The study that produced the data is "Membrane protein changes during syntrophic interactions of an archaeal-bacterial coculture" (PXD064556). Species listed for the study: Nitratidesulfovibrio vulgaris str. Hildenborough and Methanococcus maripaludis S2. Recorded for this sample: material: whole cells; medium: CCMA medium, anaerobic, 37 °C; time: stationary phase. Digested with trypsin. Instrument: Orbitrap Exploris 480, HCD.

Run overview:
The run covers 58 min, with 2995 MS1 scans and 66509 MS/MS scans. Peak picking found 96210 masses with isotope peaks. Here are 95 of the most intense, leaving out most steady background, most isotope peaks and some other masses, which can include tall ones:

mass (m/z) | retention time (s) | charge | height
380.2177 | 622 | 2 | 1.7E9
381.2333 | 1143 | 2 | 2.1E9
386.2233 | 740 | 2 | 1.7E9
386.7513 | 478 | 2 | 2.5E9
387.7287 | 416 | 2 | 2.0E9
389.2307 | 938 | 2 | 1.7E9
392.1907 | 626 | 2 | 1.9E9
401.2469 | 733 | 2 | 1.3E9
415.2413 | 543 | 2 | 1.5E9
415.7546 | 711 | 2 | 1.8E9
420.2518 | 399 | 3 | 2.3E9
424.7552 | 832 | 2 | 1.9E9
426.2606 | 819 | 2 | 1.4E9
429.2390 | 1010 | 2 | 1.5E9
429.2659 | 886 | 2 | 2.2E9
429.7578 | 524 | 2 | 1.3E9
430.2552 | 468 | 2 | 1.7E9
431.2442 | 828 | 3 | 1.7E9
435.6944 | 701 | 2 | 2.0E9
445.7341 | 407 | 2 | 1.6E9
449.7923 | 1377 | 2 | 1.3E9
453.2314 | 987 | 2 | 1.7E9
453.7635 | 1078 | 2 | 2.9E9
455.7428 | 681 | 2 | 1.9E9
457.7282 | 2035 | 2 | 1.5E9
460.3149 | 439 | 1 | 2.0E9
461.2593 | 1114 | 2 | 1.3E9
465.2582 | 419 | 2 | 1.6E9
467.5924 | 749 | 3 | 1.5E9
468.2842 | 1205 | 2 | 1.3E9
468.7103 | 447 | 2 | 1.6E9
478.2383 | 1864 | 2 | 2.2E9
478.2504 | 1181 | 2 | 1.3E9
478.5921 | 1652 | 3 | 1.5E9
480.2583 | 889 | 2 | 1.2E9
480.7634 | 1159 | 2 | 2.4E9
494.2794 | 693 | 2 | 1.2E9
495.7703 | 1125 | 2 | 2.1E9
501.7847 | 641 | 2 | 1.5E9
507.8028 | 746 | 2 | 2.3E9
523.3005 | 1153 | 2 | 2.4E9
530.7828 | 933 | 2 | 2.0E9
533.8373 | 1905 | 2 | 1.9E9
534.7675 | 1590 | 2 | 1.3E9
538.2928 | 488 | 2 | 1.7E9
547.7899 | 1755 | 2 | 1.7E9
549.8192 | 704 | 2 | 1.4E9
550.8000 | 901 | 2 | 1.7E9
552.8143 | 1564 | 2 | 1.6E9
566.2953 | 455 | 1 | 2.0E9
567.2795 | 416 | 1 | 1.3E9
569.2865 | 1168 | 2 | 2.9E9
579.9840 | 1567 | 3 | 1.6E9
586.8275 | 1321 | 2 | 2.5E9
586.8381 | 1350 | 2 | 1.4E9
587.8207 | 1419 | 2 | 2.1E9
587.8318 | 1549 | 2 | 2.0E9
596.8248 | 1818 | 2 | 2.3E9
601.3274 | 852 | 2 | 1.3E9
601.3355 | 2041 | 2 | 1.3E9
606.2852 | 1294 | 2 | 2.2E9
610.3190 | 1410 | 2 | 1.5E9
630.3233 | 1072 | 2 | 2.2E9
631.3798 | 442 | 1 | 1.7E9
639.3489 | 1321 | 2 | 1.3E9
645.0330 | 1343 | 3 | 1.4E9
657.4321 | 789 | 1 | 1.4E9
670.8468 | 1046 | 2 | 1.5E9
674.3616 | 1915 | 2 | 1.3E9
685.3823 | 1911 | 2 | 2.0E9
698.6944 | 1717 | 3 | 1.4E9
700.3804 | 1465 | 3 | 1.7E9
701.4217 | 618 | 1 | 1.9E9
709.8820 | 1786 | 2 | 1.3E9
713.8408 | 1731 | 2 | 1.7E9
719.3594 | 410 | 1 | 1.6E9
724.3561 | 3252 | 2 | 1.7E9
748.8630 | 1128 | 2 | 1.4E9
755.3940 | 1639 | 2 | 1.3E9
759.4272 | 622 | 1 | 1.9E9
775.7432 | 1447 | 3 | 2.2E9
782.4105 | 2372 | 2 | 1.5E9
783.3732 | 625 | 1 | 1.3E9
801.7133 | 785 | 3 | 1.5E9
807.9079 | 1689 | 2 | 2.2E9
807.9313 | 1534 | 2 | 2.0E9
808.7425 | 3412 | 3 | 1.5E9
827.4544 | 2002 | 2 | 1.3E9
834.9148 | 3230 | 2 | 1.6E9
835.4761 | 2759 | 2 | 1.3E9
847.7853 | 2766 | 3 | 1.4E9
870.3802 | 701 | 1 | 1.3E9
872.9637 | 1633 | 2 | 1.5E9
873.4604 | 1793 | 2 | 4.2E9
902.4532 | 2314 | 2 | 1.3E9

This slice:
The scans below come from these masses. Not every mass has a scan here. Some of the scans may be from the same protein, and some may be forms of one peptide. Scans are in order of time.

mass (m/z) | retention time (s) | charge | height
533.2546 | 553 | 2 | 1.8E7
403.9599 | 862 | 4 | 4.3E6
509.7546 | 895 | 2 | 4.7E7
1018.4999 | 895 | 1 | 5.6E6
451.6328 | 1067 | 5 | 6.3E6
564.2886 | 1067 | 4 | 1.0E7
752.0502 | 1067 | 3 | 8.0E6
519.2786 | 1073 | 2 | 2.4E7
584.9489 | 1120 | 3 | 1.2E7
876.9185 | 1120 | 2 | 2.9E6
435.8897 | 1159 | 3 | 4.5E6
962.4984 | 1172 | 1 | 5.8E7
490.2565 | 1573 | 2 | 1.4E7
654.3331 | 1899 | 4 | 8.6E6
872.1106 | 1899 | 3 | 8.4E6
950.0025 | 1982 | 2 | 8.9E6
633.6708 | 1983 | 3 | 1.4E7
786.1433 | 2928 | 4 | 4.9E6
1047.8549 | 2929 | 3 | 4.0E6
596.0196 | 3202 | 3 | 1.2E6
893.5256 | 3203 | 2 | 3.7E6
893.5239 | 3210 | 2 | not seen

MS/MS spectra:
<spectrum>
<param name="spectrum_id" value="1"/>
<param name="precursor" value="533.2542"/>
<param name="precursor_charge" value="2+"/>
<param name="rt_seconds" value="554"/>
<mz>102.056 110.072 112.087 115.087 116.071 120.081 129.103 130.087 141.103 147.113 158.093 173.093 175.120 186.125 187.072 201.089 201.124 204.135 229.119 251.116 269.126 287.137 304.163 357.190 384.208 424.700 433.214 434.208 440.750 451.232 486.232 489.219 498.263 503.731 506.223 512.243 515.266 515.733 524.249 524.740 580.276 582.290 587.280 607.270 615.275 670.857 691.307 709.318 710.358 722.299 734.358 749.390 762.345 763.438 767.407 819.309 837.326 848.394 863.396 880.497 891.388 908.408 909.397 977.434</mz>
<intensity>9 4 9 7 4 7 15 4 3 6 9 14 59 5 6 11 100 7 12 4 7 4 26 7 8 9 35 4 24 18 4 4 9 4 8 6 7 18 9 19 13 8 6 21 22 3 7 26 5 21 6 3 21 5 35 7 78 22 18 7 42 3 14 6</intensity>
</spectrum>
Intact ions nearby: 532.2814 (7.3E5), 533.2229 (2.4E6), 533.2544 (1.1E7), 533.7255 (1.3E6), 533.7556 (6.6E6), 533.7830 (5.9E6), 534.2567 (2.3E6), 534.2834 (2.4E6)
Candidate peptides:
1. AEREEFER | 0.99
Source protein: TPR domain protein (DVU_3112, Q726J5, Nitratidesulfovibrio vulgaris)
Interpreted peaks:
m/z 175.120: y1
m/z 891.388: b7
m/z 433.214: y6^2
m/z 709.318: y5
m/z 304.163: y2
m/z 848.394: y6-NH3
m/z 615.275: b5
m/z 762.345: b6
m/z 524.740: precursor-NH3^2
m/z 451.232: y3
m/z 863.396: a7
m/z 173.093: a2
m/z 580.276: y4
m/z 201.089: b2
m/z 524.249: precursor-H2O^2
m/z 158.093: y1-NH3
m/z 424.700: y6-NH3^2
m/z 112.087: immonium R-NH3
m/z 102.056: immonium E
m/z 120.081: immonium F
m/z 357.190: b3
m/z 691.307: y5-H2O
m/z 977.434: y7-NH3
m/z 587.280: a5
m/z 486.232: b4
m/z 287.137: y2-NH3
m/z 489.219: y7-NH3^2
m/z 434.208: y3-NH3

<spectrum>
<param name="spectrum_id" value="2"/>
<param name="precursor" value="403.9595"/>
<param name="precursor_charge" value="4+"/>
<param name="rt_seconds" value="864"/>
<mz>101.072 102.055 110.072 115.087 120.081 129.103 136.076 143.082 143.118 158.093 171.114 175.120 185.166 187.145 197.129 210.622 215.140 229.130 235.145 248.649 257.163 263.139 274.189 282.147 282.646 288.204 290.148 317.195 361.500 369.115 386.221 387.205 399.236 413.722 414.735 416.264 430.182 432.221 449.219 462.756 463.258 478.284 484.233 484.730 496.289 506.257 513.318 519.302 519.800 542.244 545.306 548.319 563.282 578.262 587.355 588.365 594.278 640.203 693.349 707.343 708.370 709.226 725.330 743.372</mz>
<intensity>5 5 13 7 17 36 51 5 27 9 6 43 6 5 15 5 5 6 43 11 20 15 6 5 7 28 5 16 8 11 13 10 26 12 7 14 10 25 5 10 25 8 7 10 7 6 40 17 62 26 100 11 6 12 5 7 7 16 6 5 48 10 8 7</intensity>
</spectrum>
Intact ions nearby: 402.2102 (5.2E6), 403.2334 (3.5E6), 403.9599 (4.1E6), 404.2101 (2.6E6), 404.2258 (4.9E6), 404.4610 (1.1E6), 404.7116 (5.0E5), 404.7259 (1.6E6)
Candidate peptides:
1. QLSHEFKDDPQLR | 0.90
Source protein: TPR domain protein (DVU_3112, Q726J5, Nitratidesulfovibrio vulgaris)
Interpreted peaks:
m/z 175.120: y1
m/z 513.318: y4
m/z 288.204: y2
m/z 542.244: b9-NH3^2
m/z 399.236: y3-NH3
m/z 257.163: y4^2
m/z 120.081: immonium F
m/z 416.264: y3
m/z 110.072: immonium H
m/z 578.262: b5-NH3
m/z 248.649: y4-NH3^2
m/z 484.730: b8-NH3^2
m/z 158.093: y1-NH3
m/z 725.330: b6-NH3
m/z 484.233: b8-H2O^2
m/z 496.289: y4-NH3
m/z 743.372: y6
m/z 101.072: a1
m/z 449.219: b4-NH3
m/z 102.055: immonium E

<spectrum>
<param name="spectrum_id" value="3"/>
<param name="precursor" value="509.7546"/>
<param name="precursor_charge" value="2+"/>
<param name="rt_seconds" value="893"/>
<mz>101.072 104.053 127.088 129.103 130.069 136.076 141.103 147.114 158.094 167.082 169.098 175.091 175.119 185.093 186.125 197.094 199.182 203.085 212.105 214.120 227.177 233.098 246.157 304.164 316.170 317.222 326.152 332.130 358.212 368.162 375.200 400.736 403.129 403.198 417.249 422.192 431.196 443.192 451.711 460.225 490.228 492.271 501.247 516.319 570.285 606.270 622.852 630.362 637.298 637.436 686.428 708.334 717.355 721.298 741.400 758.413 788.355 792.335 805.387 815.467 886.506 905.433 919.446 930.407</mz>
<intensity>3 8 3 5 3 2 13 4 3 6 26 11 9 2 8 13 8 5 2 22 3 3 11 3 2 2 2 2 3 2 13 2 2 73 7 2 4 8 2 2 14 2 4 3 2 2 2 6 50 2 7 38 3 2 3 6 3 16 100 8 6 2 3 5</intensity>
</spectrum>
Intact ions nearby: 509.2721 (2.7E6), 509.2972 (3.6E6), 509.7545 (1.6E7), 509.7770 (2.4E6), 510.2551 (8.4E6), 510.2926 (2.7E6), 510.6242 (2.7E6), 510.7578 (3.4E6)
Candidate peptides:
1. VNPAFDEAR | 0.99
Source protein: TPR domain protein (DVU_3112, Q726J5, Nitratidesulfovibrio vulgaris)
Interpreted peaks:
m/z 805.387: y7
m/z 403.198: y7^2
m/z 637.298: y5
m/z 708.334: y6
m/z 169.098: int PA
m/z 214.120: b2
m/z 490.228: y4
m/z 197.094: b2-NH3
m/z 375.200: y3
m/z 141.103: int PA-CO
m/z 246.157: y2
m/z 175.119: y1
m/z 186.125: a2
m/z 431.196: int PAFD
m/z 158.094: y1-NH3
m/z 788.355: y7-NH3
m/z 212.105: int NP

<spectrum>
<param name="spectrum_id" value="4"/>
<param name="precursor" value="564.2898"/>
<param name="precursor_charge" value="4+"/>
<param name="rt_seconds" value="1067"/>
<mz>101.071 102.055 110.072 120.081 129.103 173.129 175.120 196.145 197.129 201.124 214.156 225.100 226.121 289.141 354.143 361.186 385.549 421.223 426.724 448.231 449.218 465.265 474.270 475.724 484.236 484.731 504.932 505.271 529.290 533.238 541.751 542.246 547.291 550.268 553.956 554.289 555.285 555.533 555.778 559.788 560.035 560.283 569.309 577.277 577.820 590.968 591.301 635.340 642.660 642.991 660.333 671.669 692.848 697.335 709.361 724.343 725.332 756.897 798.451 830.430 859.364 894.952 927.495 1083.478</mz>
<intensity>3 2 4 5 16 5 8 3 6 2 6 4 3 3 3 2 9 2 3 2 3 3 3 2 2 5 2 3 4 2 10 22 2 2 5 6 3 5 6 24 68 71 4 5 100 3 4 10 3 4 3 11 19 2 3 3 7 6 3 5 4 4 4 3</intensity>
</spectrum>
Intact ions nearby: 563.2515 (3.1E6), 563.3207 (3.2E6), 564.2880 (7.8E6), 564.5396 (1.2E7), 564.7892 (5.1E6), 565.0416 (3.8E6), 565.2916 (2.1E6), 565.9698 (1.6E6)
Candidate peptides:
1. QLSHEFKDDPQLRGEIGER | 0.99
Source protein: TPR domain protein (DVU_3112, Q726J5, Nitratidesulfovibrio vulgaris)
Interpreted peaks:
m/z 577.820: y10^2
m/z 560.283: precursor-NH3^4 13C
m/z 560.035: precursor-NH3^4
m/z 559.788: precursor-H2O^4
m/z 542.246: b9-NH3^2
m/z 692.848: y12^2
m/z 671.669: y17^3
m/z 541.751: b9-H2O^2
m/z 635.340: y11^2
m/z 385.549: y10^3
m/z 175.120: y1
m/z 725.332: b6-NH3
m/z 756.897: y13^2
m/z 554.289: y14^3 13C
m/z 214.156: a2
m/z 830.430: y14^2
m/z 173.129: int LS-CO
m/z 484.731: b8-NH3^2
m/z 577.277: b5-H2O
m/z 553.956: y14^3
m/z 120.081: immonium F
m/z 529.290: y9^2
m/z 569.309: y10-NH3^2
m/z 642.991: y16^3 13C
m/z 225.100: int SH
m/z 110.072: immonium H
m/z 894.952: y15^2
m/z 660.333: y6
m/z 449.218: b4-NH3
m/z 465.265: y8^2
m/z 505.271: y13^3 13C
m/z 426.724: b7-H2O^2
m/z 101.071: a1
m/z 474.270: y4
m/z 709.361: y18^3
m/z 289.141: b5-H2O^2
m/z 354.143: int SHE
m/z 226.121: int PQ
m/z 1083.478: b9-NH3
m/z 642.660: y16^3
m/z 724.343: b6-H2O
m/z 448.231: b4-H2O
m/z 201.124: int LS
m/z 102.055: immonium E
m/z 484.236: b8-H2O^2
m/z 361.186: y3
m/z 504.932: y13^3

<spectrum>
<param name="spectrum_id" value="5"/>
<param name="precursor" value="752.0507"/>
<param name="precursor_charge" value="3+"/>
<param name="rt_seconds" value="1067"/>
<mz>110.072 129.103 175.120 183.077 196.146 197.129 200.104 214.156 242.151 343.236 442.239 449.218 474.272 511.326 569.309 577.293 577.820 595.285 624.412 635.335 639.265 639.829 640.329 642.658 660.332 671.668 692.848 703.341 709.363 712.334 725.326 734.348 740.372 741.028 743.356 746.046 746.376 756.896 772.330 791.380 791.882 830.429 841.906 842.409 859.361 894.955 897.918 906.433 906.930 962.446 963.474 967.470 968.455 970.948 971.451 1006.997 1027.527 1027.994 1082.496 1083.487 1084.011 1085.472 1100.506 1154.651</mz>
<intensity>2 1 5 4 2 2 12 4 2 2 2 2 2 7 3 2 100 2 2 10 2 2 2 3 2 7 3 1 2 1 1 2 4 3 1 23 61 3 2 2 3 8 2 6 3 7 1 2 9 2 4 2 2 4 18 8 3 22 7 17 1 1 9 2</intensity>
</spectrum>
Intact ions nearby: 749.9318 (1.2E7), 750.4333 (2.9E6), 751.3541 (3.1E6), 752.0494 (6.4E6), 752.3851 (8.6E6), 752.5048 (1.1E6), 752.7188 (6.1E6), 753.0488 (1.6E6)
The same neutral mass as scan 4, at another charge and at about the same time. The peaks in common include that scan's y11^2, y12^2, y13^2, y14^2, y15^2, y16^3, y17^3 and y18^3.
Candidate peptides:
1. QLSHEFKDDPQLRGEIGER | 0.99
Source protein: TPR domain protein (DVU_3112, Q726J5, Nitratidesulfovibrio vulgaris)
Interpreted peaks:
m/z 577.820: y10^2
m/z 746.376: precursor-NH3^3
m/z 746.046: precursor-H2O^3
m/z 1083.487: b9-NH3
m/z 635.335: y11^2
m/z 1100.506: b9
m/z 830.429: y14^2
m/z 1006.997: y17^2
m/z 894.955: y15^2
m/z 671.668: y17^3
m/z 1082.496: b9-H2O
m/z 175.120: y1
m/z 963.474: y16^2
m/z 214.156: a2
m/z 756.896: y13^2
m/z 642.658: y16^3
m/z 692.848: y12^2
m/z 569.309: y10-NH3^2
m/z 968.455: b8-NH3
m/z 242.151: b2
m/z 595.285: b5
m/z 474.272: y4
m/z 449.218: b4-NH3
m/z 110.072: immonium H
m/z 660.332: y6
m/z 709.363: y18^3
m/z 967.470: b8-H2O
m/z 725.326: b6-NH3

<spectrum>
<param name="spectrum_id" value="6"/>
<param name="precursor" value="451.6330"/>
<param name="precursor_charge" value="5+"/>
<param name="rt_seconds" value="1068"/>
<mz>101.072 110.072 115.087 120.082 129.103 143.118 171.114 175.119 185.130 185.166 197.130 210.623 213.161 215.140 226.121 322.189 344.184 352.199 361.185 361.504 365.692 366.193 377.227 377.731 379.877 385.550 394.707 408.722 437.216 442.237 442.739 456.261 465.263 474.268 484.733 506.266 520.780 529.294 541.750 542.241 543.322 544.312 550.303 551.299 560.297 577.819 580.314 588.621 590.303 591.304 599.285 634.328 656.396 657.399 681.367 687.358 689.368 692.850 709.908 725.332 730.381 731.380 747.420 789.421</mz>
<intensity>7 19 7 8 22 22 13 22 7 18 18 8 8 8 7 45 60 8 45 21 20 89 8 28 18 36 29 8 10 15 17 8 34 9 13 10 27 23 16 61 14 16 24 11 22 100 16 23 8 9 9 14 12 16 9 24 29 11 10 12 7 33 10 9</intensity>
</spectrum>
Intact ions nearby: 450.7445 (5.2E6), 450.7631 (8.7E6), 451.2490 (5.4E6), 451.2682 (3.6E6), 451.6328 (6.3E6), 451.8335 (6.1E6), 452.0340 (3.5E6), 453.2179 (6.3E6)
Same neutral mass as scan 4, at another charge and at about the same time. The peaks in common include scan 4's y1, y3, y4, y8^2, y9^2, y10^2, y10^3 and y12^2.
Candidate peptides:
1. QLSHEFKDDPQLRGEIGER | 0.90
Source protein: TPR domain protein (DVU_3112, Q726J5, Nitratidesulfovibrio vulgaris)
Interpreted peaks:
m/z 577.819: y10^2
m/z 542.241: b9-NH3^2
m/z 361.185: y3
m/z 385.550: y10^3
m/z 465.263: y8^2
m/z 520.780: y9-NH3^2
m/z 529.294: y9^2
m/z 175.119: y1
m/z 110.072: immonium H
m/z 541.750: b9-H2O^2
m/z 484.733: b8-NH3^2
m/z 725.332: b6-NH3
m/z 692.850: y12^2
m/z 681.367: int PQLRGE
m/z 599.285: b10^2
m/z 474.268: y4
m/z 120.082: immonium F
m/z 408.722: y7^2
m/z 456.261: y4-H2O
m/z 101.072: a1

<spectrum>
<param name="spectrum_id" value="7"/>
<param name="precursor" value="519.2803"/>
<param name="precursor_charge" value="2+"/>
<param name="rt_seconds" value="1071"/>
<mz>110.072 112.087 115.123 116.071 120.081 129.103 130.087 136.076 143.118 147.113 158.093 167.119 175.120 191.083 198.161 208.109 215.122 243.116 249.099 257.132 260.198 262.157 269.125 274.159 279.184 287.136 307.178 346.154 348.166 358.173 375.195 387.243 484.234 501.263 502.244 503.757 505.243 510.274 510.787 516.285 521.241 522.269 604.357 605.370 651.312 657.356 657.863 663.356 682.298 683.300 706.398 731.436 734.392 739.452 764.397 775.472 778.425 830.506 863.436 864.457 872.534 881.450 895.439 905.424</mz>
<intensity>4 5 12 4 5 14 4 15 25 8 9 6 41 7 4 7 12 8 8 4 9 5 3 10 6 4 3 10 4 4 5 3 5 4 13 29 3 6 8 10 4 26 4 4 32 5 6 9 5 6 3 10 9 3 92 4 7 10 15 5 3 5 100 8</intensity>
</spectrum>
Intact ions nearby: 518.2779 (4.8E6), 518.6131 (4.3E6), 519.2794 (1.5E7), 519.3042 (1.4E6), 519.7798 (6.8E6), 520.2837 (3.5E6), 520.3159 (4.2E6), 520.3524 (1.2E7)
Candidate peptides:
1. K[Methyl]MLEFAER | 0.90
Source protein: TPR domain protein (DVU_3112, Q726J5, Nitratidesulfovibrio vulgaris)
Interpreted peaks:
m/z 895.439: y7
m/z 764.397: y6
m/z 175.120: y1
m/z 651.312: y5
m/z 522.269: y4
m/z 863.436: b7
m/z 115.123: a1
m/z 274.159: b2
m/z 516.285: b4
m/z 734.392: b6
m/z 158.093: y1-NH3
m/z 663.356: b5
m/z 510.274: precursor-H2O^2
m/z 120.081: immonium F
m/z 112.087: immonium R-NH3
m/z 287.136: y2-NH3
m/z 521.241: int MLEF
m/z 257.132: b2-NH3
m/z 358.173: y3-NH3
m/z 706.398: a6
m/z 387.243: b3
m/z 505.243: y4-NH3

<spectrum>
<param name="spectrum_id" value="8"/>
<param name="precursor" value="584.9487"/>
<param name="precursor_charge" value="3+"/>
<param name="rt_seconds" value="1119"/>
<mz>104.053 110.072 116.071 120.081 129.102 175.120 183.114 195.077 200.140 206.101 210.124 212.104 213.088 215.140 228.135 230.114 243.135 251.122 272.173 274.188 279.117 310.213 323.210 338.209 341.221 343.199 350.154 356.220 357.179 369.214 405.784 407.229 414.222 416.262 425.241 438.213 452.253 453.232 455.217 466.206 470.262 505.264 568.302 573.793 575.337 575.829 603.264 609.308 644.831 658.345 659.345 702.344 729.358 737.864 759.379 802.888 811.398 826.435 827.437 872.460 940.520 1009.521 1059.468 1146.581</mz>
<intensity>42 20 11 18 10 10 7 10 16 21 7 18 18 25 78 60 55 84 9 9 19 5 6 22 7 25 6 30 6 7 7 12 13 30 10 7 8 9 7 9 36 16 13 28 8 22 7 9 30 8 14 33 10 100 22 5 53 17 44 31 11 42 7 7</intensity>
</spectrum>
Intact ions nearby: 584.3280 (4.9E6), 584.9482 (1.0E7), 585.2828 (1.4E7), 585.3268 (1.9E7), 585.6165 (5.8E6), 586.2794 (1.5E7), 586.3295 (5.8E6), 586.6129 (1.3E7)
Candidate peptides:
1. MFADAAHHLNNDAGLR | 0.99
Source protein: TPR domain protein (DVU_3112, Q726J5, Nitratidesulfovibrio vulgaris)
Interpreted peaks:
m/z 737.864: y14^2
m/z 251.122: a2
m/z 228.135: int LN
m/z 811.398: y15^2
m/z 1009.521: y9
m/z 104.053: immonium M
m/z 702.344: y13^2
m/z 872.460: y8
m/z 644.831: y12^2
m/z 416.262: y4
m/z 573.793: y10^2
m/z 759.379: y7
m/z 110.072: immonium H
m/z 279.117: b2
m/z 120.081: immonium F
m/z 200.140: int LN-CO
m/z 505.264: y9^2
m/z 175.120: y1
m/z 609.308: y11^2
m/z 603.264: b11-NH3^2
m/z 1146.581: y10
m/z 357.179: int DAGL
m/z 350.154: b3
m/z 802.888: y15-NH3^2

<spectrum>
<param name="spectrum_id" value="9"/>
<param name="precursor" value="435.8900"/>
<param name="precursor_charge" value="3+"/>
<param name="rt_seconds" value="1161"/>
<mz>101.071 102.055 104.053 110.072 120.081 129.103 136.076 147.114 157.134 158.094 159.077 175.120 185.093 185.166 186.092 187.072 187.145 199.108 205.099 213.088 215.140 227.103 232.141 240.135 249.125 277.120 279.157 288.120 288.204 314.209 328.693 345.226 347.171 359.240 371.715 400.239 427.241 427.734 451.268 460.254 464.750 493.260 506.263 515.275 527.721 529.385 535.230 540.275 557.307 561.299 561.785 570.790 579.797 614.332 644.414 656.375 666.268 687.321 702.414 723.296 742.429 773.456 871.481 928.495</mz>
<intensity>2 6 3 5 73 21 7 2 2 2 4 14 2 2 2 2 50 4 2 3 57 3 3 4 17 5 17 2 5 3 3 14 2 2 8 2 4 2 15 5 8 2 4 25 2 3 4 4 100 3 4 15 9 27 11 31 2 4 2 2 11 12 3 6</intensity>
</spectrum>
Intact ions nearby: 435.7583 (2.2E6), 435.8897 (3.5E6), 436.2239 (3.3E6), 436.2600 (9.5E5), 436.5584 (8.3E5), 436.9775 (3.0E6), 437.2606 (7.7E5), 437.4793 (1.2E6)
Candidate peptides:
1. FETGEKYYLR | 0.99
Source protein: TPR domain protein (DVU_3112, Q726J5, Nitratidesulfovibrio vulgaris)
Interpreted peaks:
m/z 120.081: immonium F
m/z 614.332: y4
m/z 515.275: y8^2
m/z 249.125: a2
m/z 451.268: y3
m/z 570.790: y9-H2O^2
m/z 175.120: y1
m/z 742.429: y5
m/z 579.797: y9^2
m/z 464.750: y7^2
m/z 371.715: y5^2
m/z 136.076: immonium Y
m/z 102.055: immonium E
m/z 928.495: y7
m/z 288.204: y2
m/z 277.120: b2
m/z 506.263: y8-H2O^2
m/z 871.481: y6
m/z 288.120: int ETG
m/z 158.094: y1-NH3
Apparently also in the isolation window: TLVPDVAR [z=2] - b2 215.140, b3 314.209, y3 345.226, y4 460.254, y5 557.307, y6 656.375

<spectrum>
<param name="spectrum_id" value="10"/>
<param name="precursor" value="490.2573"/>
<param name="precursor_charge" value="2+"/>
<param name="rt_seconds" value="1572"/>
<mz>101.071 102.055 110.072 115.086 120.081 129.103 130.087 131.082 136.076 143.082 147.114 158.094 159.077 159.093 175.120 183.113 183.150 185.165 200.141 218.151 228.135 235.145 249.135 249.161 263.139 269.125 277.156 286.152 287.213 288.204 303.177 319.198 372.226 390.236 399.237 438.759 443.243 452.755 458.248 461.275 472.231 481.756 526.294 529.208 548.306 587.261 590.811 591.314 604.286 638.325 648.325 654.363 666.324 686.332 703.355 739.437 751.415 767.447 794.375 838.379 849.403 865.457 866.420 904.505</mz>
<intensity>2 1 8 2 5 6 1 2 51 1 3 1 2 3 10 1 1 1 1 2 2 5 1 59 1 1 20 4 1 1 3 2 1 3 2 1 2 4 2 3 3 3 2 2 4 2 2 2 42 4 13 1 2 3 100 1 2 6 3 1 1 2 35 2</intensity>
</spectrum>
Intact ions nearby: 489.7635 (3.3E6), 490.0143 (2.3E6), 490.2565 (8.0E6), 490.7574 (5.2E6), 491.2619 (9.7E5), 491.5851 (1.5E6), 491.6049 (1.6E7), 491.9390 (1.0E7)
Candidate peptides:
1. LYVDWQR | 0.99
Source protein: TPR domain protein (DVU_3112, Q726J5, Nitratidesulfovibrio vulgaris)
Interpreted peaks:
m/z 703.355: y5
m/z 249.161: a2
m/z 136.076: immonium Y
m/z 604.286: y4
m/z 866.420: y6
m/z 277.156: b2
m/z 175.120: y1
m/z 235.145: int YV-CO
m/z 286.152: y2-NH3
m/z 159.093: immonium W
m/z 472.231: y3-NH3
m/z 686.332: y5-NH3
m/z 303.177: y2
m/z 587.261: y4-NH3
m/z 101.071: immonium Q
m/z 158.094: y1-NH3
m/z 263.139: int YV

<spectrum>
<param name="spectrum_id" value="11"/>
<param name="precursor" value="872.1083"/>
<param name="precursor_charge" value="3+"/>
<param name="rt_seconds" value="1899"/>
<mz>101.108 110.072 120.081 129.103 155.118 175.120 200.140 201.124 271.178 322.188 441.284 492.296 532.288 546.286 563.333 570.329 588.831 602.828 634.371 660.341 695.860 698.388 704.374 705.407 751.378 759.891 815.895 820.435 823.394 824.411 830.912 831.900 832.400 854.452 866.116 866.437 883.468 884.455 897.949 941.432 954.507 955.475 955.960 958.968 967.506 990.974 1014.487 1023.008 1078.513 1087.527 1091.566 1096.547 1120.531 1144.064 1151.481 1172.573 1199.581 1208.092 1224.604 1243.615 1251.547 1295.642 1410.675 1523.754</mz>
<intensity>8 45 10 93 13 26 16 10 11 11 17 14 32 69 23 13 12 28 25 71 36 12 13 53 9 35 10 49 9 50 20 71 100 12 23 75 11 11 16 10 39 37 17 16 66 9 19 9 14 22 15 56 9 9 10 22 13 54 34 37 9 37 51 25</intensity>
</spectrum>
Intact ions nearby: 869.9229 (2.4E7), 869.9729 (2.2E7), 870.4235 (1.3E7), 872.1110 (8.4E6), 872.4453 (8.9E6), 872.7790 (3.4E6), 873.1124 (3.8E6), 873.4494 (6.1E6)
Candidate peptides:
1. KAAGLEQGQAHLDAQEFDAAAAVFR | 0.99
Source protein: TPR domain protein (DVU_3112, Q726J5, Nitratidesulfovibrio vulgaris)
Interpreted peaks:
m/z 866.437: y16^2
m/z 660.341: b13^2
m/z 546.286: b11^2
m/z 967.506: y9
m/z 1096.547: y10
m/z 1208.092: y23^2
m/z 705.407: y7
m/z 1410.675: y13
m/z 824.411: b16^2
m/z 820.435: y8
m/z 110.072: immonium H
m/z 954.507: b10
m/z 1295.642: y12
m/z 1243.615: y24^2
m/z 695.860: b14^2
m/z 759.891: b15^2
m/z 1224.604: y11
m/z 602.828: b12^2
m/z 175.120: y1
m/z 634.371: y6
m/z 1523.754: y14
m/z 563.333: y5
m/z 1087.527: y20^2
m/z 1172.573: y22^2
m/z 830.912: y15^2
m/z 1014.487: y19-NH3^2
m/z 441.284: b5
m/z 200.140: b2
m/z 897.949: b17^2
m/z 958.968: y18^2
m/z 1091.566: b11
m/z 1078.513: y20-H2O^2
m/z 492.296: y4
m/z 570.329: b6
m/z 1199.581: y23-NH3^2
m/z 698.388: b7
m/z 322.188: y2
m/z 883.468: b9
m/z 271.178: b3
m/z 815.895: b16-NH3^2
m/z 120.081: immonium F
m/z 990.974: b19^2
m/z 1023.008: y19^2
m/z 751.378: b15-NH3^2
m/z 1144.064: y21^2
m/z 101.108: a1

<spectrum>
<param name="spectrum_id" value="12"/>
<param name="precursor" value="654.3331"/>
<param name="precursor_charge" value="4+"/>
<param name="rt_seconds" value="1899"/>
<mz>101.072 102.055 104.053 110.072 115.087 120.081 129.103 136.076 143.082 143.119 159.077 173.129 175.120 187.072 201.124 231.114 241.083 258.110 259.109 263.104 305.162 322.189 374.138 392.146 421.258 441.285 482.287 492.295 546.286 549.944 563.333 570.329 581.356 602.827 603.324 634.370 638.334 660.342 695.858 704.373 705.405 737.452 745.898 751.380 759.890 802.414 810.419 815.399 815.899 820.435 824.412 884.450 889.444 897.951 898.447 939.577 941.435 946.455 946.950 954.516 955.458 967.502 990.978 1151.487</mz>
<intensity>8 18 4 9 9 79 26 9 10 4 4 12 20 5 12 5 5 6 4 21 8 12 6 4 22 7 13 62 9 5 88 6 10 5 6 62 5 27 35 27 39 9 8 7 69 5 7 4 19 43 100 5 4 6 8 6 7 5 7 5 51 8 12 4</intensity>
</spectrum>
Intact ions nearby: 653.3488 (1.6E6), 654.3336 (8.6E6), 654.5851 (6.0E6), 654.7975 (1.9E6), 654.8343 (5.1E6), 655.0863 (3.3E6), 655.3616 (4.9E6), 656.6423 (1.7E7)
Same neutral mass as scan 11, at another charge and at about the same time. Shared peaks include scan 11's y1, y2, y4, y5, y6, y7, y8 and y9.
Candidate peptides:
1. KAAGLEQGQAHLDAQEFDAAAAVFR | 0.99
Source protein: TPR domain protein (DVU_3112, Q726J5, Nitratidesulfovibrio vulgaris)
Interpreted peaks:
m/z 824.412: b16^2
m/z 563.333: y5
m/z 120.081: immonium F
m/z 759.890: b15^2
m/z 492.295: y4
m/z 634.370: y6
m/z 955.458: b18^2
m/z 820.435: y8
m/z 705.405: y7
m/z 695.858: b14^2
m/z 660.342: b13^2
m/z 421.258: y3
m/z 263.104: int FD
m/z 175.120: y1
m/z 815.899: b16-NH3^2
m/z 102.055: immonium E
m/z 990.978: b19^2
m/z 322.189: y2
m/z 143.082: int AA
m/z 115.087: int AA-CO
m/z 546.286: b11^2
m/z 110.072: immonium H
m/z 101.072: immonium Q
m/z 898.447: b17^2 13C
m/z 305.162: y2-NH3
m/z 967.502: y9
m/z 751.380: b15-NH3^2
m/z 946.950: b18-NH3^2
m/z 441.285: b5
m/z 570.329: b6
m/z 897.951: b17^2
m/z 258.110: int EQ
m/z 374.138: int EFD-H2O
m/z 603.324: b12^2 13C
m/z 602.827: b12^2
m/z 187.072: int DA
m/z 549.944: b16^3
m/z 946.455: b18-H2O^2
m/z 392.146: int EFD
m/z 159.077: int DA-CO
m/z 815.399: b16-H2O^2

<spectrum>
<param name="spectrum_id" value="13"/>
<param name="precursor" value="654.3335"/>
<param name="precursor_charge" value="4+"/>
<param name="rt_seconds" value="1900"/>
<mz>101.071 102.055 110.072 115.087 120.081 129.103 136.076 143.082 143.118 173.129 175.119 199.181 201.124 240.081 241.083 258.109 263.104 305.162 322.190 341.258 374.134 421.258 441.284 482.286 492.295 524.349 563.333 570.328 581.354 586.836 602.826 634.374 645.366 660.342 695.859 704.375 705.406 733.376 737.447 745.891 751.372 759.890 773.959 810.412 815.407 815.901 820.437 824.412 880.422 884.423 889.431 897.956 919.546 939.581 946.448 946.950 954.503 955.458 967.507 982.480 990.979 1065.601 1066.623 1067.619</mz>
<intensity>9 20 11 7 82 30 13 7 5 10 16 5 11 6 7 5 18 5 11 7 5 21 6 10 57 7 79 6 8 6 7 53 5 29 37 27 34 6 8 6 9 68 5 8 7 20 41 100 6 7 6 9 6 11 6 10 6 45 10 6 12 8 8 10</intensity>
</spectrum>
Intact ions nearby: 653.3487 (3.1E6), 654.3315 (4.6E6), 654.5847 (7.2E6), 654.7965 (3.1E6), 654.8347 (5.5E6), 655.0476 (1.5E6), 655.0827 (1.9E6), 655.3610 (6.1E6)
The same precursor as scan 12 and at about the same time. Recurring here: scan 12's y2, y3, y4, y5, y6, y7, y8 and y9.
Candidate peptides:
1. KAAGLEQGQAHLDAQEFDAAAAVFR | 0.99
Source protein: TPR domain protein (DVU_3112, Q726J5, Nitratidesulfovibrio vulgaris)
Interpreted peaks:
m/z 824.412: b16^2
m/z 120.081: immonium F
m/z 563.333: y5
m/z 759.890: b15^2
m/z 492.295: y4
m/z 634.374: y6
m/z 955.458: b18^2
m/z 820.437: y8
m/z 695.859: b14^2
m/z 705.406: y7
m/z 660.342: b13^2
m/z 421.258: y3
m/z 815.901: b16-NH3^2
m/z 102.055: immonium E
m/z 263.104: int FD
m/z 175.119: y1
m/z 990.979: b19^2
m/z 110.072: immonium H
m/z 322.190: y2
m/z 946.950: b18-NH3^2
m/z 967.507: y9
m/z 101.071: immonium Q
m/z 897.956: b17^2
m/z 751.372: b15-NH3^2
m/z 143.082: int AA
m/z 602.826: b12^2
m/z 115.087: int AA-CO
m/z 815.407: b16-H2O^2
m/z 570.328: b6
m/z 441.284: b5
m/z 946.448: b18-H2O^2
m/z 954.503: b10
m/z 889.431: b17-NH3^2
m/z 305.162: y2-NH3
m/z 258.109: int EQ

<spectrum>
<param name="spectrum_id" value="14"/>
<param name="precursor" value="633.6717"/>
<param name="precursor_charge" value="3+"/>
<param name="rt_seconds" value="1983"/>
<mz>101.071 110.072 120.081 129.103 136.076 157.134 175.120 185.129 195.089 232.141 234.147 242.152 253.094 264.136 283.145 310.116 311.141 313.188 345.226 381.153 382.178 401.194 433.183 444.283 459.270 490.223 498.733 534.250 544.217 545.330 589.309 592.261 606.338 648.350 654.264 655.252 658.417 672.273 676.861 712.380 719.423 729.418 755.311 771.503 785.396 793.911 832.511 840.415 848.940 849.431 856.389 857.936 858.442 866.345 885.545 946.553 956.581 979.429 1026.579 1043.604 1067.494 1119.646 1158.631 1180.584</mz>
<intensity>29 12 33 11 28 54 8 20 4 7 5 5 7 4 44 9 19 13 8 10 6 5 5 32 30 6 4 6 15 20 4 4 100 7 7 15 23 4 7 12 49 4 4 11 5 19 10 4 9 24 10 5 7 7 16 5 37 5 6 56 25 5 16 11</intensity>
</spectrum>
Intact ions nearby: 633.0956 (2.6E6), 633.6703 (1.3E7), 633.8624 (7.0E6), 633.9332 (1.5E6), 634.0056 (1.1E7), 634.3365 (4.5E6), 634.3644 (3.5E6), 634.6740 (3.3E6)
Candidate peptides:
1. ALQYAGHDPNLLFNLGR | 0.99
Source protein: TPR domain protein (DVU_3112, Q726J5, Nitratidesulfovibrio vulgaris)
Interpreted peaks:
m/z 606.338: y5
m/z 1043.604: y9
m/z 157.134: a2
m/z 719.423: y6
m/z 120.081: immonium F
m/z 459.270: y4
m/z 101.071: immonium Q
m/z 136.076: immonium Y
m/z 1067.494: b10
m/z 849.431: y15-NH3^2
m/z 185.129: b2
m/z 793.911: y14^2
m/z 1158.631: y10
m/z 313.188: b3
m/z 110.072: immonium H
m/z 712.380: y13^2
m/z 1180.584: b11
m/z 832.511: y7
m/z 381.153: int AGHD
m/z 848.940: y15-H2O^2
m/z 310.116: int GHD
m/z 345.226: y3
m/z 175.120: y1
m/z 676.861: y12^2
m/z 232.141: y2
m/z 648.350: y11^2
m/z 253.094: int HD
m/z 858.442: y15^2 13C
m/z 534.250: b10^2
m/z 1026.579: y9-NH3
m/z 785.396: y14-NH3^2
m/z 946.553: y8
m/z 242.152: int LQ
m/z 857.936: y15^2
m/z 589.309: y5-NH3
m/z 195.089: int GH
Apparently also in the isolation window: FYANLITPLSK [z=2] - y2 234.147, b2 311.141, b3 382.178, y4 444.283, y5 545.330, y6 658.417, y7 771.503, y8 885.545, y9 956.581, y10 1119.646

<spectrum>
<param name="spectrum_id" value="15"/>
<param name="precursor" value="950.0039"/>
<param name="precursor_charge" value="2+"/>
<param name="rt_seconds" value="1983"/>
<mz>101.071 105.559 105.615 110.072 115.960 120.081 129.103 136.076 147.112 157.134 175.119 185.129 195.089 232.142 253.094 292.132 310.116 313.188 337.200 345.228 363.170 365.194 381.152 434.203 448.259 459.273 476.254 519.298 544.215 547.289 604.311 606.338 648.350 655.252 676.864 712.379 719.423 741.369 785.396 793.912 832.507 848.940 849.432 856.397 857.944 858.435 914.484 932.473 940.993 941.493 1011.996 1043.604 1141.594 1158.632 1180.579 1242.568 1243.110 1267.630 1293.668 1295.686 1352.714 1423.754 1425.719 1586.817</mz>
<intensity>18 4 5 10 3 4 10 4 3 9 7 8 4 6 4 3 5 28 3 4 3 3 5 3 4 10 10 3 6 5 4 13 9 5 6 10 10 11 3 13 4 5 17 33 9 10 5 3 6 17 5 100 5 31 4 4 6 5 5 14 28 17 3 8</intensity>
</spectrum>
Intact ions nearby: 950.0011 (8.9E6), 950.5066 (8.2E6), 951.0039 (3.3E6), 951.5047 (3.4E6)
The same neutral mass as scan 14, at another charge and at about the same time. The peaks in common include that scan's y7, y9, y10, y11^2, y12^2, y13^2, y14^2 and y15^2.
Candidate peptides:
1. ALQYAGHDPNLLFNLGR | 0.99
Source protein: TPR domain protein (DVU_3112, Q726J5, Nitratidesulfovibrio vulgaris)
Interpreted peaks:
m/z 1043.604: y9
m/z 856.397: b8
m/z 1158.632: y10
m/z 313.188: b3
m/z 1352.714: y12
m/z 101.071: immonium Q
m/z 849.432: y15-NH3^2
m/z 1423.754: y13
m/z 941.493: precursor-NH3^2
m/z 1295.686: y11
m/z 606.338: y5
m/z 793.912: y14^2
m/z 741.369: b7
m/z 719.423: y6
m/z 712.379: y13^2
m/z 459.273: y4
m/z 110.072: immonium H
m/z 476.254: b4
m/z 157.134: a2
m/z 857.944: y15^2
m/z 648.350: y11^2
m/z 1586.817: y14
m/z 185.129: b2
m/z 175.119: y1
m/z 676.864: y12^2
m/z 940.993: precursor-H2O^2
m/z 232.142: y2
m/z 381.152: int AGHD
m/z 914.484: y16^2
m/z 1141.594: y10-NH3
m/z 848.940: y15-H2O^2
m/z 547.289: b5
m/z 1293.668: b12
m/z 310.116: int GHD
m/z 1180.579: b11
m/z 604.311: b6
m/z 120.081: immonium F
m/z 253.094: int HD
m/z 345.228: y3
m/z 832.507: y7
m/z 136.076: immonium Y
m/z 448.259: a4
m/z 195.089: int GH
m/z 363.170: int QYA
m/z 292.132: int QY
m/z 785.396: y14-NH3^2
m/z 519.298: a5

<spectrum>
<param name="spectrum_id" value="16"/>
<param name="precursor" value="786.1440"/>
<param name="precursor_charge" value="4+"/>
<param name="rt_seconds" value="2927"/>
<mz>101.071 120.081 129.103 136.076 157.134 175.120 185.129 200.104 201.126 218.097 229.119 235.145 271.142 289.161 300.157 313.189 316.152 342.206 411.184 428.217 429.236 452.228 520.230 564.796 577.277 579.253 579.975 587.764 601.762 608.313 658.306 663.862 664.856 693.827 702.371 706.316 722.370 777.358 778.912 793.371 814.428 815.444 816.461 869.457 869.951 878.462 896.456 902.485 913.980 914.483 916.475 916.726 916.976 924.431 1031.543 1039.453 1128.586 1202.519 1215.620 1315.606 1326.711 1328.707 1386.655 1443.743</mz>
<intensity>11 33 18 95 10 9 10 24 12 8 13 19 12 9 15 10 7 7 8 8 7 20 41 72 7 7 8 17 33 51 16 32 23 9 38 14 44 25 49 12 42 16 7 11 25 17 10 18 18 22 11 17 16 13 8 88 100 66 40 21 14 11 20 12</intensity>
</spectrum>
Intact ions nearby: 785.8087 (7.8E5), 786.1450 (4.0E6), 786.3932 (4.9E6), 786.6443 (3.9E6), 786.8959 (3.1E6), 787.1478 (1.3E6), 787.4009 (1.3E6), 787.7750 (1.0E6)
Candidate peptides:
1. AGRYEEAFDYLAQALDLSPESIHLYNR | 0.99
Source protein: TPR domain protein (DVU_3112, Q726J5, Nitratidesulfovibrio vulgaris)
Interpreted peaks:
m/z 1128.586: y9
m/z 136.076: immonium Y
m/z 1039.453: b9
m/z 564.796: y9^2
m/z 1202.519: b10
m/z 608.313: y10^2
m/z 778.912: y13^2
m/z 722.370: y12^2
m/z 814.428: y14^2
m/z 520.230: b9^2
m/z 1215.620: y10
m/z 702.371: y5
m/z 601.762: b10^2
m/z 120.081: immonium F
m/z 777.358: b7
m/z 869.951: y15-NH3^2
m/z 200.104: int AQ
m/z 664.856: y11^2
m/z 914.483: y16^2 13C
m/z 1315.606: b11
m/z 1386.655: b12
m/z 452.228: y3
m/z 902.485: y7
m/z 913.980: y16^2
m/z 878.462: y15^2
m/z 658.306: b11^2
m/z 300.157: int ALD
m/z 706.316: b6
m/z 229.119: int LD
m/z 924.431: b8
m/z 793.371: b14^2
m/z 1443.743: y12
m/z 201.126: int LS
m/z 271.142: int AQA
m/z 1328.707: y11
m/z 869.457: y15-H2O^2
m/z 101.071: a2
m/z 185.129: int LA
m/z 157.134: int LA-CO
m/z 313.189: int LAQ
m/z 289.161: y2
m/z 693.827: b12^2
m/z 175.120: y1
m/z 1031.543: y8
m/z 428.217: int QALD
m/z 429.236: int LDLS
m/z 577.277: b5
m/z 316.152: int DLS
m/z 342.206: int LDL

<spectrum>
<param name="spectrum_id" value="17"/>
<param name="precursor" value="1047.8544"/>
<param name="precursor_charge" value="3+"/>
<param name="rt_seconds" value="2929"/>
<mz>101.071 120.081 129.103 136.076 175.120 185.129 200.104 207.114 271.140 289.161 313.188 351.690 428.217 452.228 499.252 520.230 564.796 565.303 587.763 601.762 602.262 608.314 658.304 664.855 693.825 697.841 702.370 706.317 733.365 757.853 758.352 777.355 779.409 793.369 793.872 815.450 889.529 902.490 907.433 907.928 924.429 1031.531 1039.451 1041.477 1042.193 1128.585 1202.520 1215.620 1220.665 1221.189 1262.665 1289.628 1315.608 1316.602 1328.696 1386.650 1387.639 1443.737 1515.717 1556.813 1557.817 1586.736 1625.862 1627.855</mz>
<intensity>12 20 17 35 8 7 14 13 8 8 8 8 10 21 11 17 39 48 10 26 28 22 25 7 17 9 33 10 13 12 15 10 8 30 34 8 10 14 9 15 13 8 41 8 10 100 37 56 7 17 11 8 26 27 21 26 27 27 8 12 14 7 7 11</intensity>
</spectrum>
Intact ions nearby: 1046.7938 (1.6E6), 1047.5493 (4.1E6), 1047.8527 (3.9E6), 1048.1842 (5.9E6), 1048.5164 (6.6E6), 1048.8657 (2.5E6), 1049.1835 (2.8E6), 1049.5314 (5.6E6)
Same neutral mass as scan 16, in a different charge state and at about the same time. Recurring here: scan 16's y8, y9, y9^2, y10, y10^2, y11, y11^2 and y12.
Candidate peptides:
1. AGRYEEAFDYLAQALDLSPESIHLYNR | 0.99
Source protein: TPR domain protein (DVU_3112, Q726J5, Nitratidesulfovibrio vulgaris)
Interpreted peaks:
m/z 1128.585: y9
m/z 1215.620: y10
m/z 565.303: y9^2 13C
m/z 1039.451: b9
m/z 564.796: y9^2
m/z 1202.520: b10
m/z 136.076: immonium Y
m/z 793.872: b14^2 13C
m/z 702.370: y5
m/z 793.369: b14^2
m/z 602.262: b10^2 13C
m/z 1443.737: y12
m/z 1316.602: b11 13C
m/z 601.762: b10^2
m/z 1315.608: b11
m/z 1386.650: b12
m/z 658.304: b11^2
m/z 608.314: y10^2
m/z 1328.696: y11
m/z 452.228: y3
m/z 120.081: immonium F
m/z 520.230: b9^2
m/z 693.825: b12^2
m/z 758.352: b13^2 13C
m/z 907.928: b16^2 13C
m/z 200.104: int AQ
m/z 1557.817: y13 13C
m/z 902.490: y7
m/z 924.429: b8
m/z 1556.813: y13
m/z 757.853: b13^2
m/z 101.071: a2
m/z 1627.855: y14
m/z 706.317: b6
m/z 428.217: int QALD
m/z 777.355: b7
m/z 907.433: b16^2
m/z 271.140: int AQA
m/z 815.450: y6
m/z 1031.531: y8
m/z 175.120: y1
m/z 289.161: y2
m/z 351.690: y5^2
m/z 313.188: int LAQ
m/z 185.129: int LA
m/z 664.855: y11^2

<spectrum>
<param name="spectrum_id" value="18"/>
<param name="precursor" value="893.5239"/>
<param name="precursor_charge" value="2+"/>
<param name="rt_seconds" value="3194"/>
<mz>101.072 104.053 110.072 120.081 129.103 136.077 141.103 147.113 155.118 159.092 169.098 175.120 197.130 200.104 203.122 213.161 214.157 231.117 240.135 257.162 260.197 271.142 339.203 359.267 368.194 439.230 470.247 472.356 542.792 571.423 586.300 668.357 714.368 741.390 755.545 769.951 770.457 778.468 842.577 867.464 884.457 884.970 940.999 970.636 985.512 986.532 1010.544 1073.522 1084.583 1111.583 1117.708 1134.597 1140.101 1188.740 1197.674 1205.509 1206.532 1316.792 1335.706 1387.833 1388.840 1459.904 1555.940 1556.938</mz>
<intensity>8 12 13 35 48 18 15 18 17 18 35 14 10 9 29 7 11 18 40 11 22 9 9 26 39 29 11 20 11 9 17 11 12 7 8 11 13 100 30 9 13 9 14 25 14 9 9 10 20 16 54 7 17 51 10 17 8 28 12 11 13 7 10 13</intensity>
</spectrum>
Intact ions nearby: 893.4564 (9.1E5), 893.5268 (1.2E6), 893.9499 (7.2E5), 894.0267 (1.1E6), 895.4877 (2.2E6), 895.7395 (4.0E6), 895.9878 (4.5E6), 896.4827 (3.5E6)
Candidate peptides:
1. VMPAAQAFQSALVIVLK | 0.99
Source protein: TPR domain protein (DVU_3112, Q726J5, Nitratidesulfovibrio vulgaris)
Interpreted peaks:
m/z 778.468: y15^2
m/z 1117.708: y10
m/z 1188.740: y11
m/z 129.103: y1-H2O
m/z 240.135: int PAA
m/z 368.194: int PAAQ
m/z 169.098: int PA
m/z 120.081: immonium F
m/z 842.577: y8
m/z 203.122: a2
m/z 439.230: int PAAQA
m/z 1316.792: y12
m/z 359.267: y3
m/z 970.636: y9
m/z 260.197: y2
m/z 472.356: y4
m/z 147.113: y1
m/z 231.117: b2
m/z 586.300: int PAAQAF
m/z 141.103: int PA-CO
m/z 1388.840: y13 13C
m/z 1556.938: y15 13C
m/z 770.457: y15-NH3^2 13C
m/z 104.053: immonium M
m/z 470.247: b5
m/z 1387.833: y13
m/z 769.951: y15-NH3^2
m/z 1555.940: y15
m/z 200.104: int AQ
m/z 271.142: int AAQ
m/z 571.423: y5
m/z 755.545: y7
m/z 101.072: immonium Q
m/z 213.161: int LV

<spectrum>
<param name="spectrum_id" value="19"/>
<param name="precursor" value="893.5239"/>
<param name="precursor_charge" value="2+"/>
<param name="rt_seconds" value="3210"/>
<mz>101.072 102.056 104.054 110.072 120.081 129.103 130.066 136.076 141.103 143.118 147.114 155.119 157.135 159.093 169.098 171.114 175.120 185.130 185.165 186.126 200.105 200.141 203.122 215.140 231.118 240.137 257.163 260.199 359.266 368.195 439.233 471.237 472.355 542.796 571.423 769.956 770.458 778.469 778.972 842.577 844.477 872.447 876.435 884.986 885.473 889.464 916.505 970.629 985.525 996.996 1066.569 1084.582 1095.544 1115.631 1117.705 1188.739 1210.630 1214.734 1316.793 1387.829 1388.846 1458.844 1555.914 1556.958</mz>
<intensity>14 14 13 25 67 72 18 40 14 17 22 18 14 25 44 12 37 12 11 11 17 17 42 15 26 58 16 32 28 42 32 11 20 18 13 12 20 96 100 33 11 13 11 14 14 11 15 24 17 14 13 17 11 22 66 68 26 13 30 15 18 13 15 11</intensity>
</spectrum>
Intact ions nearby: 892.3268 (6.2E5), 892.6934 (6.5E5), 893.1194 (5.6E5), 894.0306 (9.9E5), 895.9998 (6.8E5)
Same precursor as scan 18 and at about the same time. Recurring here: that scan's y8, y9, y10, y11, y12, y13, y15 and y15^2.
Candidate peptides:
1. VMPAAQAFQSALVIVLK | 0.99
Source protein: TPR domain protein (DVU_3112, Q726J5, Nitratidesulfovibrio vulgaris)
Interpreted peaks:
m/z 778.972: y15^2 13C
m/z 778.469: y15^2
m/z 129.103: y1-H2O
m/z 1188.739: y11
m/z 120.081: immonium F
m/z 1117.705: y10
m/z 240.137: int PAA
m/z 203.122: a2
m/z 368.195: int PAAQ
m/z 842.577: y8
m/z 260.199: y2
m/z 439.233: int PAAQA
m/z 1316.793: y12
m/z 359.266: y3
m/z 231.118: b2
m/z 970.629: y9
m/z 147.114: y1
m/z 770.458: y15-NH3^2 13C
m/z 472.355: y4
m/z 1555.914: y15
m/z 1387.829: y13
m/z 101.072: immonium Q
m/z 104.054: immonium M
m/z 1458.844: y14
m/z 571.423: y5
m/z 769.956: y15-NH3^2

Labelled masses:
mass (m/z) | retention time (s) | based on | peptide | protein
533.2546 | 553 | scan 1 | AEREEFER | TPR domain protein (Q726J5)
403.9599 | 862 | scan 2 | QLSHEFKDDPQLR | TPR domain protein (Q726J5)
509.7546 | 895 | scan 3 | VNPAFDEAR | TPR domain protein (Q726J5)
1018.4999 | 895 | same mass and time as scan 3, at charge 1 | VNPAFDEAR | TPR domain protein (Q726J5)
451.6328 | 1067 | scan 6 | QLSHEFKDDPQLRGEIGER | TPR domain protein (Q726J5)
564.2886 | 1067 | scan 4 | QLSHEFKDDPQLRGEIGER | TPR domain protein (Q726J5)
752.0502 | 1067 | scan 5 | QLSHEFKDDPQLRGEIGER | TPR domain protein (Q726J5)
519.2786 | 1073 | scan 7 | K[Methyl]MLEFAER | TPR domain protein (Q726J5)
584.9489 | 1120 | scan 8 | MFADAAHHLNNDAGLR | TPR domain protein (Q726J5)
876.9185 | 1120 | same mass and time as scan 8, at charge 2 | MFADAAHHLNNDAGLR | TPR domain protein (Q726J5)
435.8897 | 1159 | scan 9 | FETGEKYYLR | TPR domain protein (Q726J5)
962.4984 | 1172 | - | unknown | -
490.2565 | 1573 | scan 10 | LYVDWQR | TPR domain protein (Q726J5)
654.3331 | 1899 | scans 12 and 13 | KAAGLEQGQAHLDAQEFDAAAAVFR | TPR domain protein (Q726J5)
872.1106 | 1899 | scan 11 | KAAGLEQGQAHLDAQEFDAAAAVFR | TPR domain protein (Q726J5)
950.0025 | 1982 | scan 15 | ALQYAGHDPNLLFNLGR | TPR domain protein (Q726J5)
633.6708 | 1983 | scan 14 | ALQYAGHDPNLLFNLGR | TPR domain protein (Q726J5)
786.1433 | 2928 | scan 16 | AGRYEEAFDYLAQALDLSPESIHLYNR | TPR domain protein (Q726J5)
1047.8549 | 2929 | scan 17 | AGRYEEAFDYLAQALDLSPESIHLYNR | TPR domain protein (Q726J5)
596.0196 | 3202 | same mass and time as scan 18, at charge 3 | VMPAAQAFQSALVIVLK | TPR domain protein (Q726J5)
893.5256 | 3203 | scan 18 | VMPAAQAFQSALVIVLK | TPR domain protein (Q726J5)
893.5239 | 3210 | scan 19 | VMPAAQAFQSALVIVLK | TPR domain protein (Q726J5)

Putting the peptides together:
- Scans 1, 2, 3, 4, 5, 6, 7, 8, 9, 10, 11, 12, 13, 14, 15, 16, 17, 18 and 19: 12 peptides of TPR domain protein (DVU_3112, Q726J5, Nitratidesulfovibrio vulgaris). These scans cover residues 24-40, 46-69, 116-159, 163-189, 200-233 and 247-263 of its 267 residues.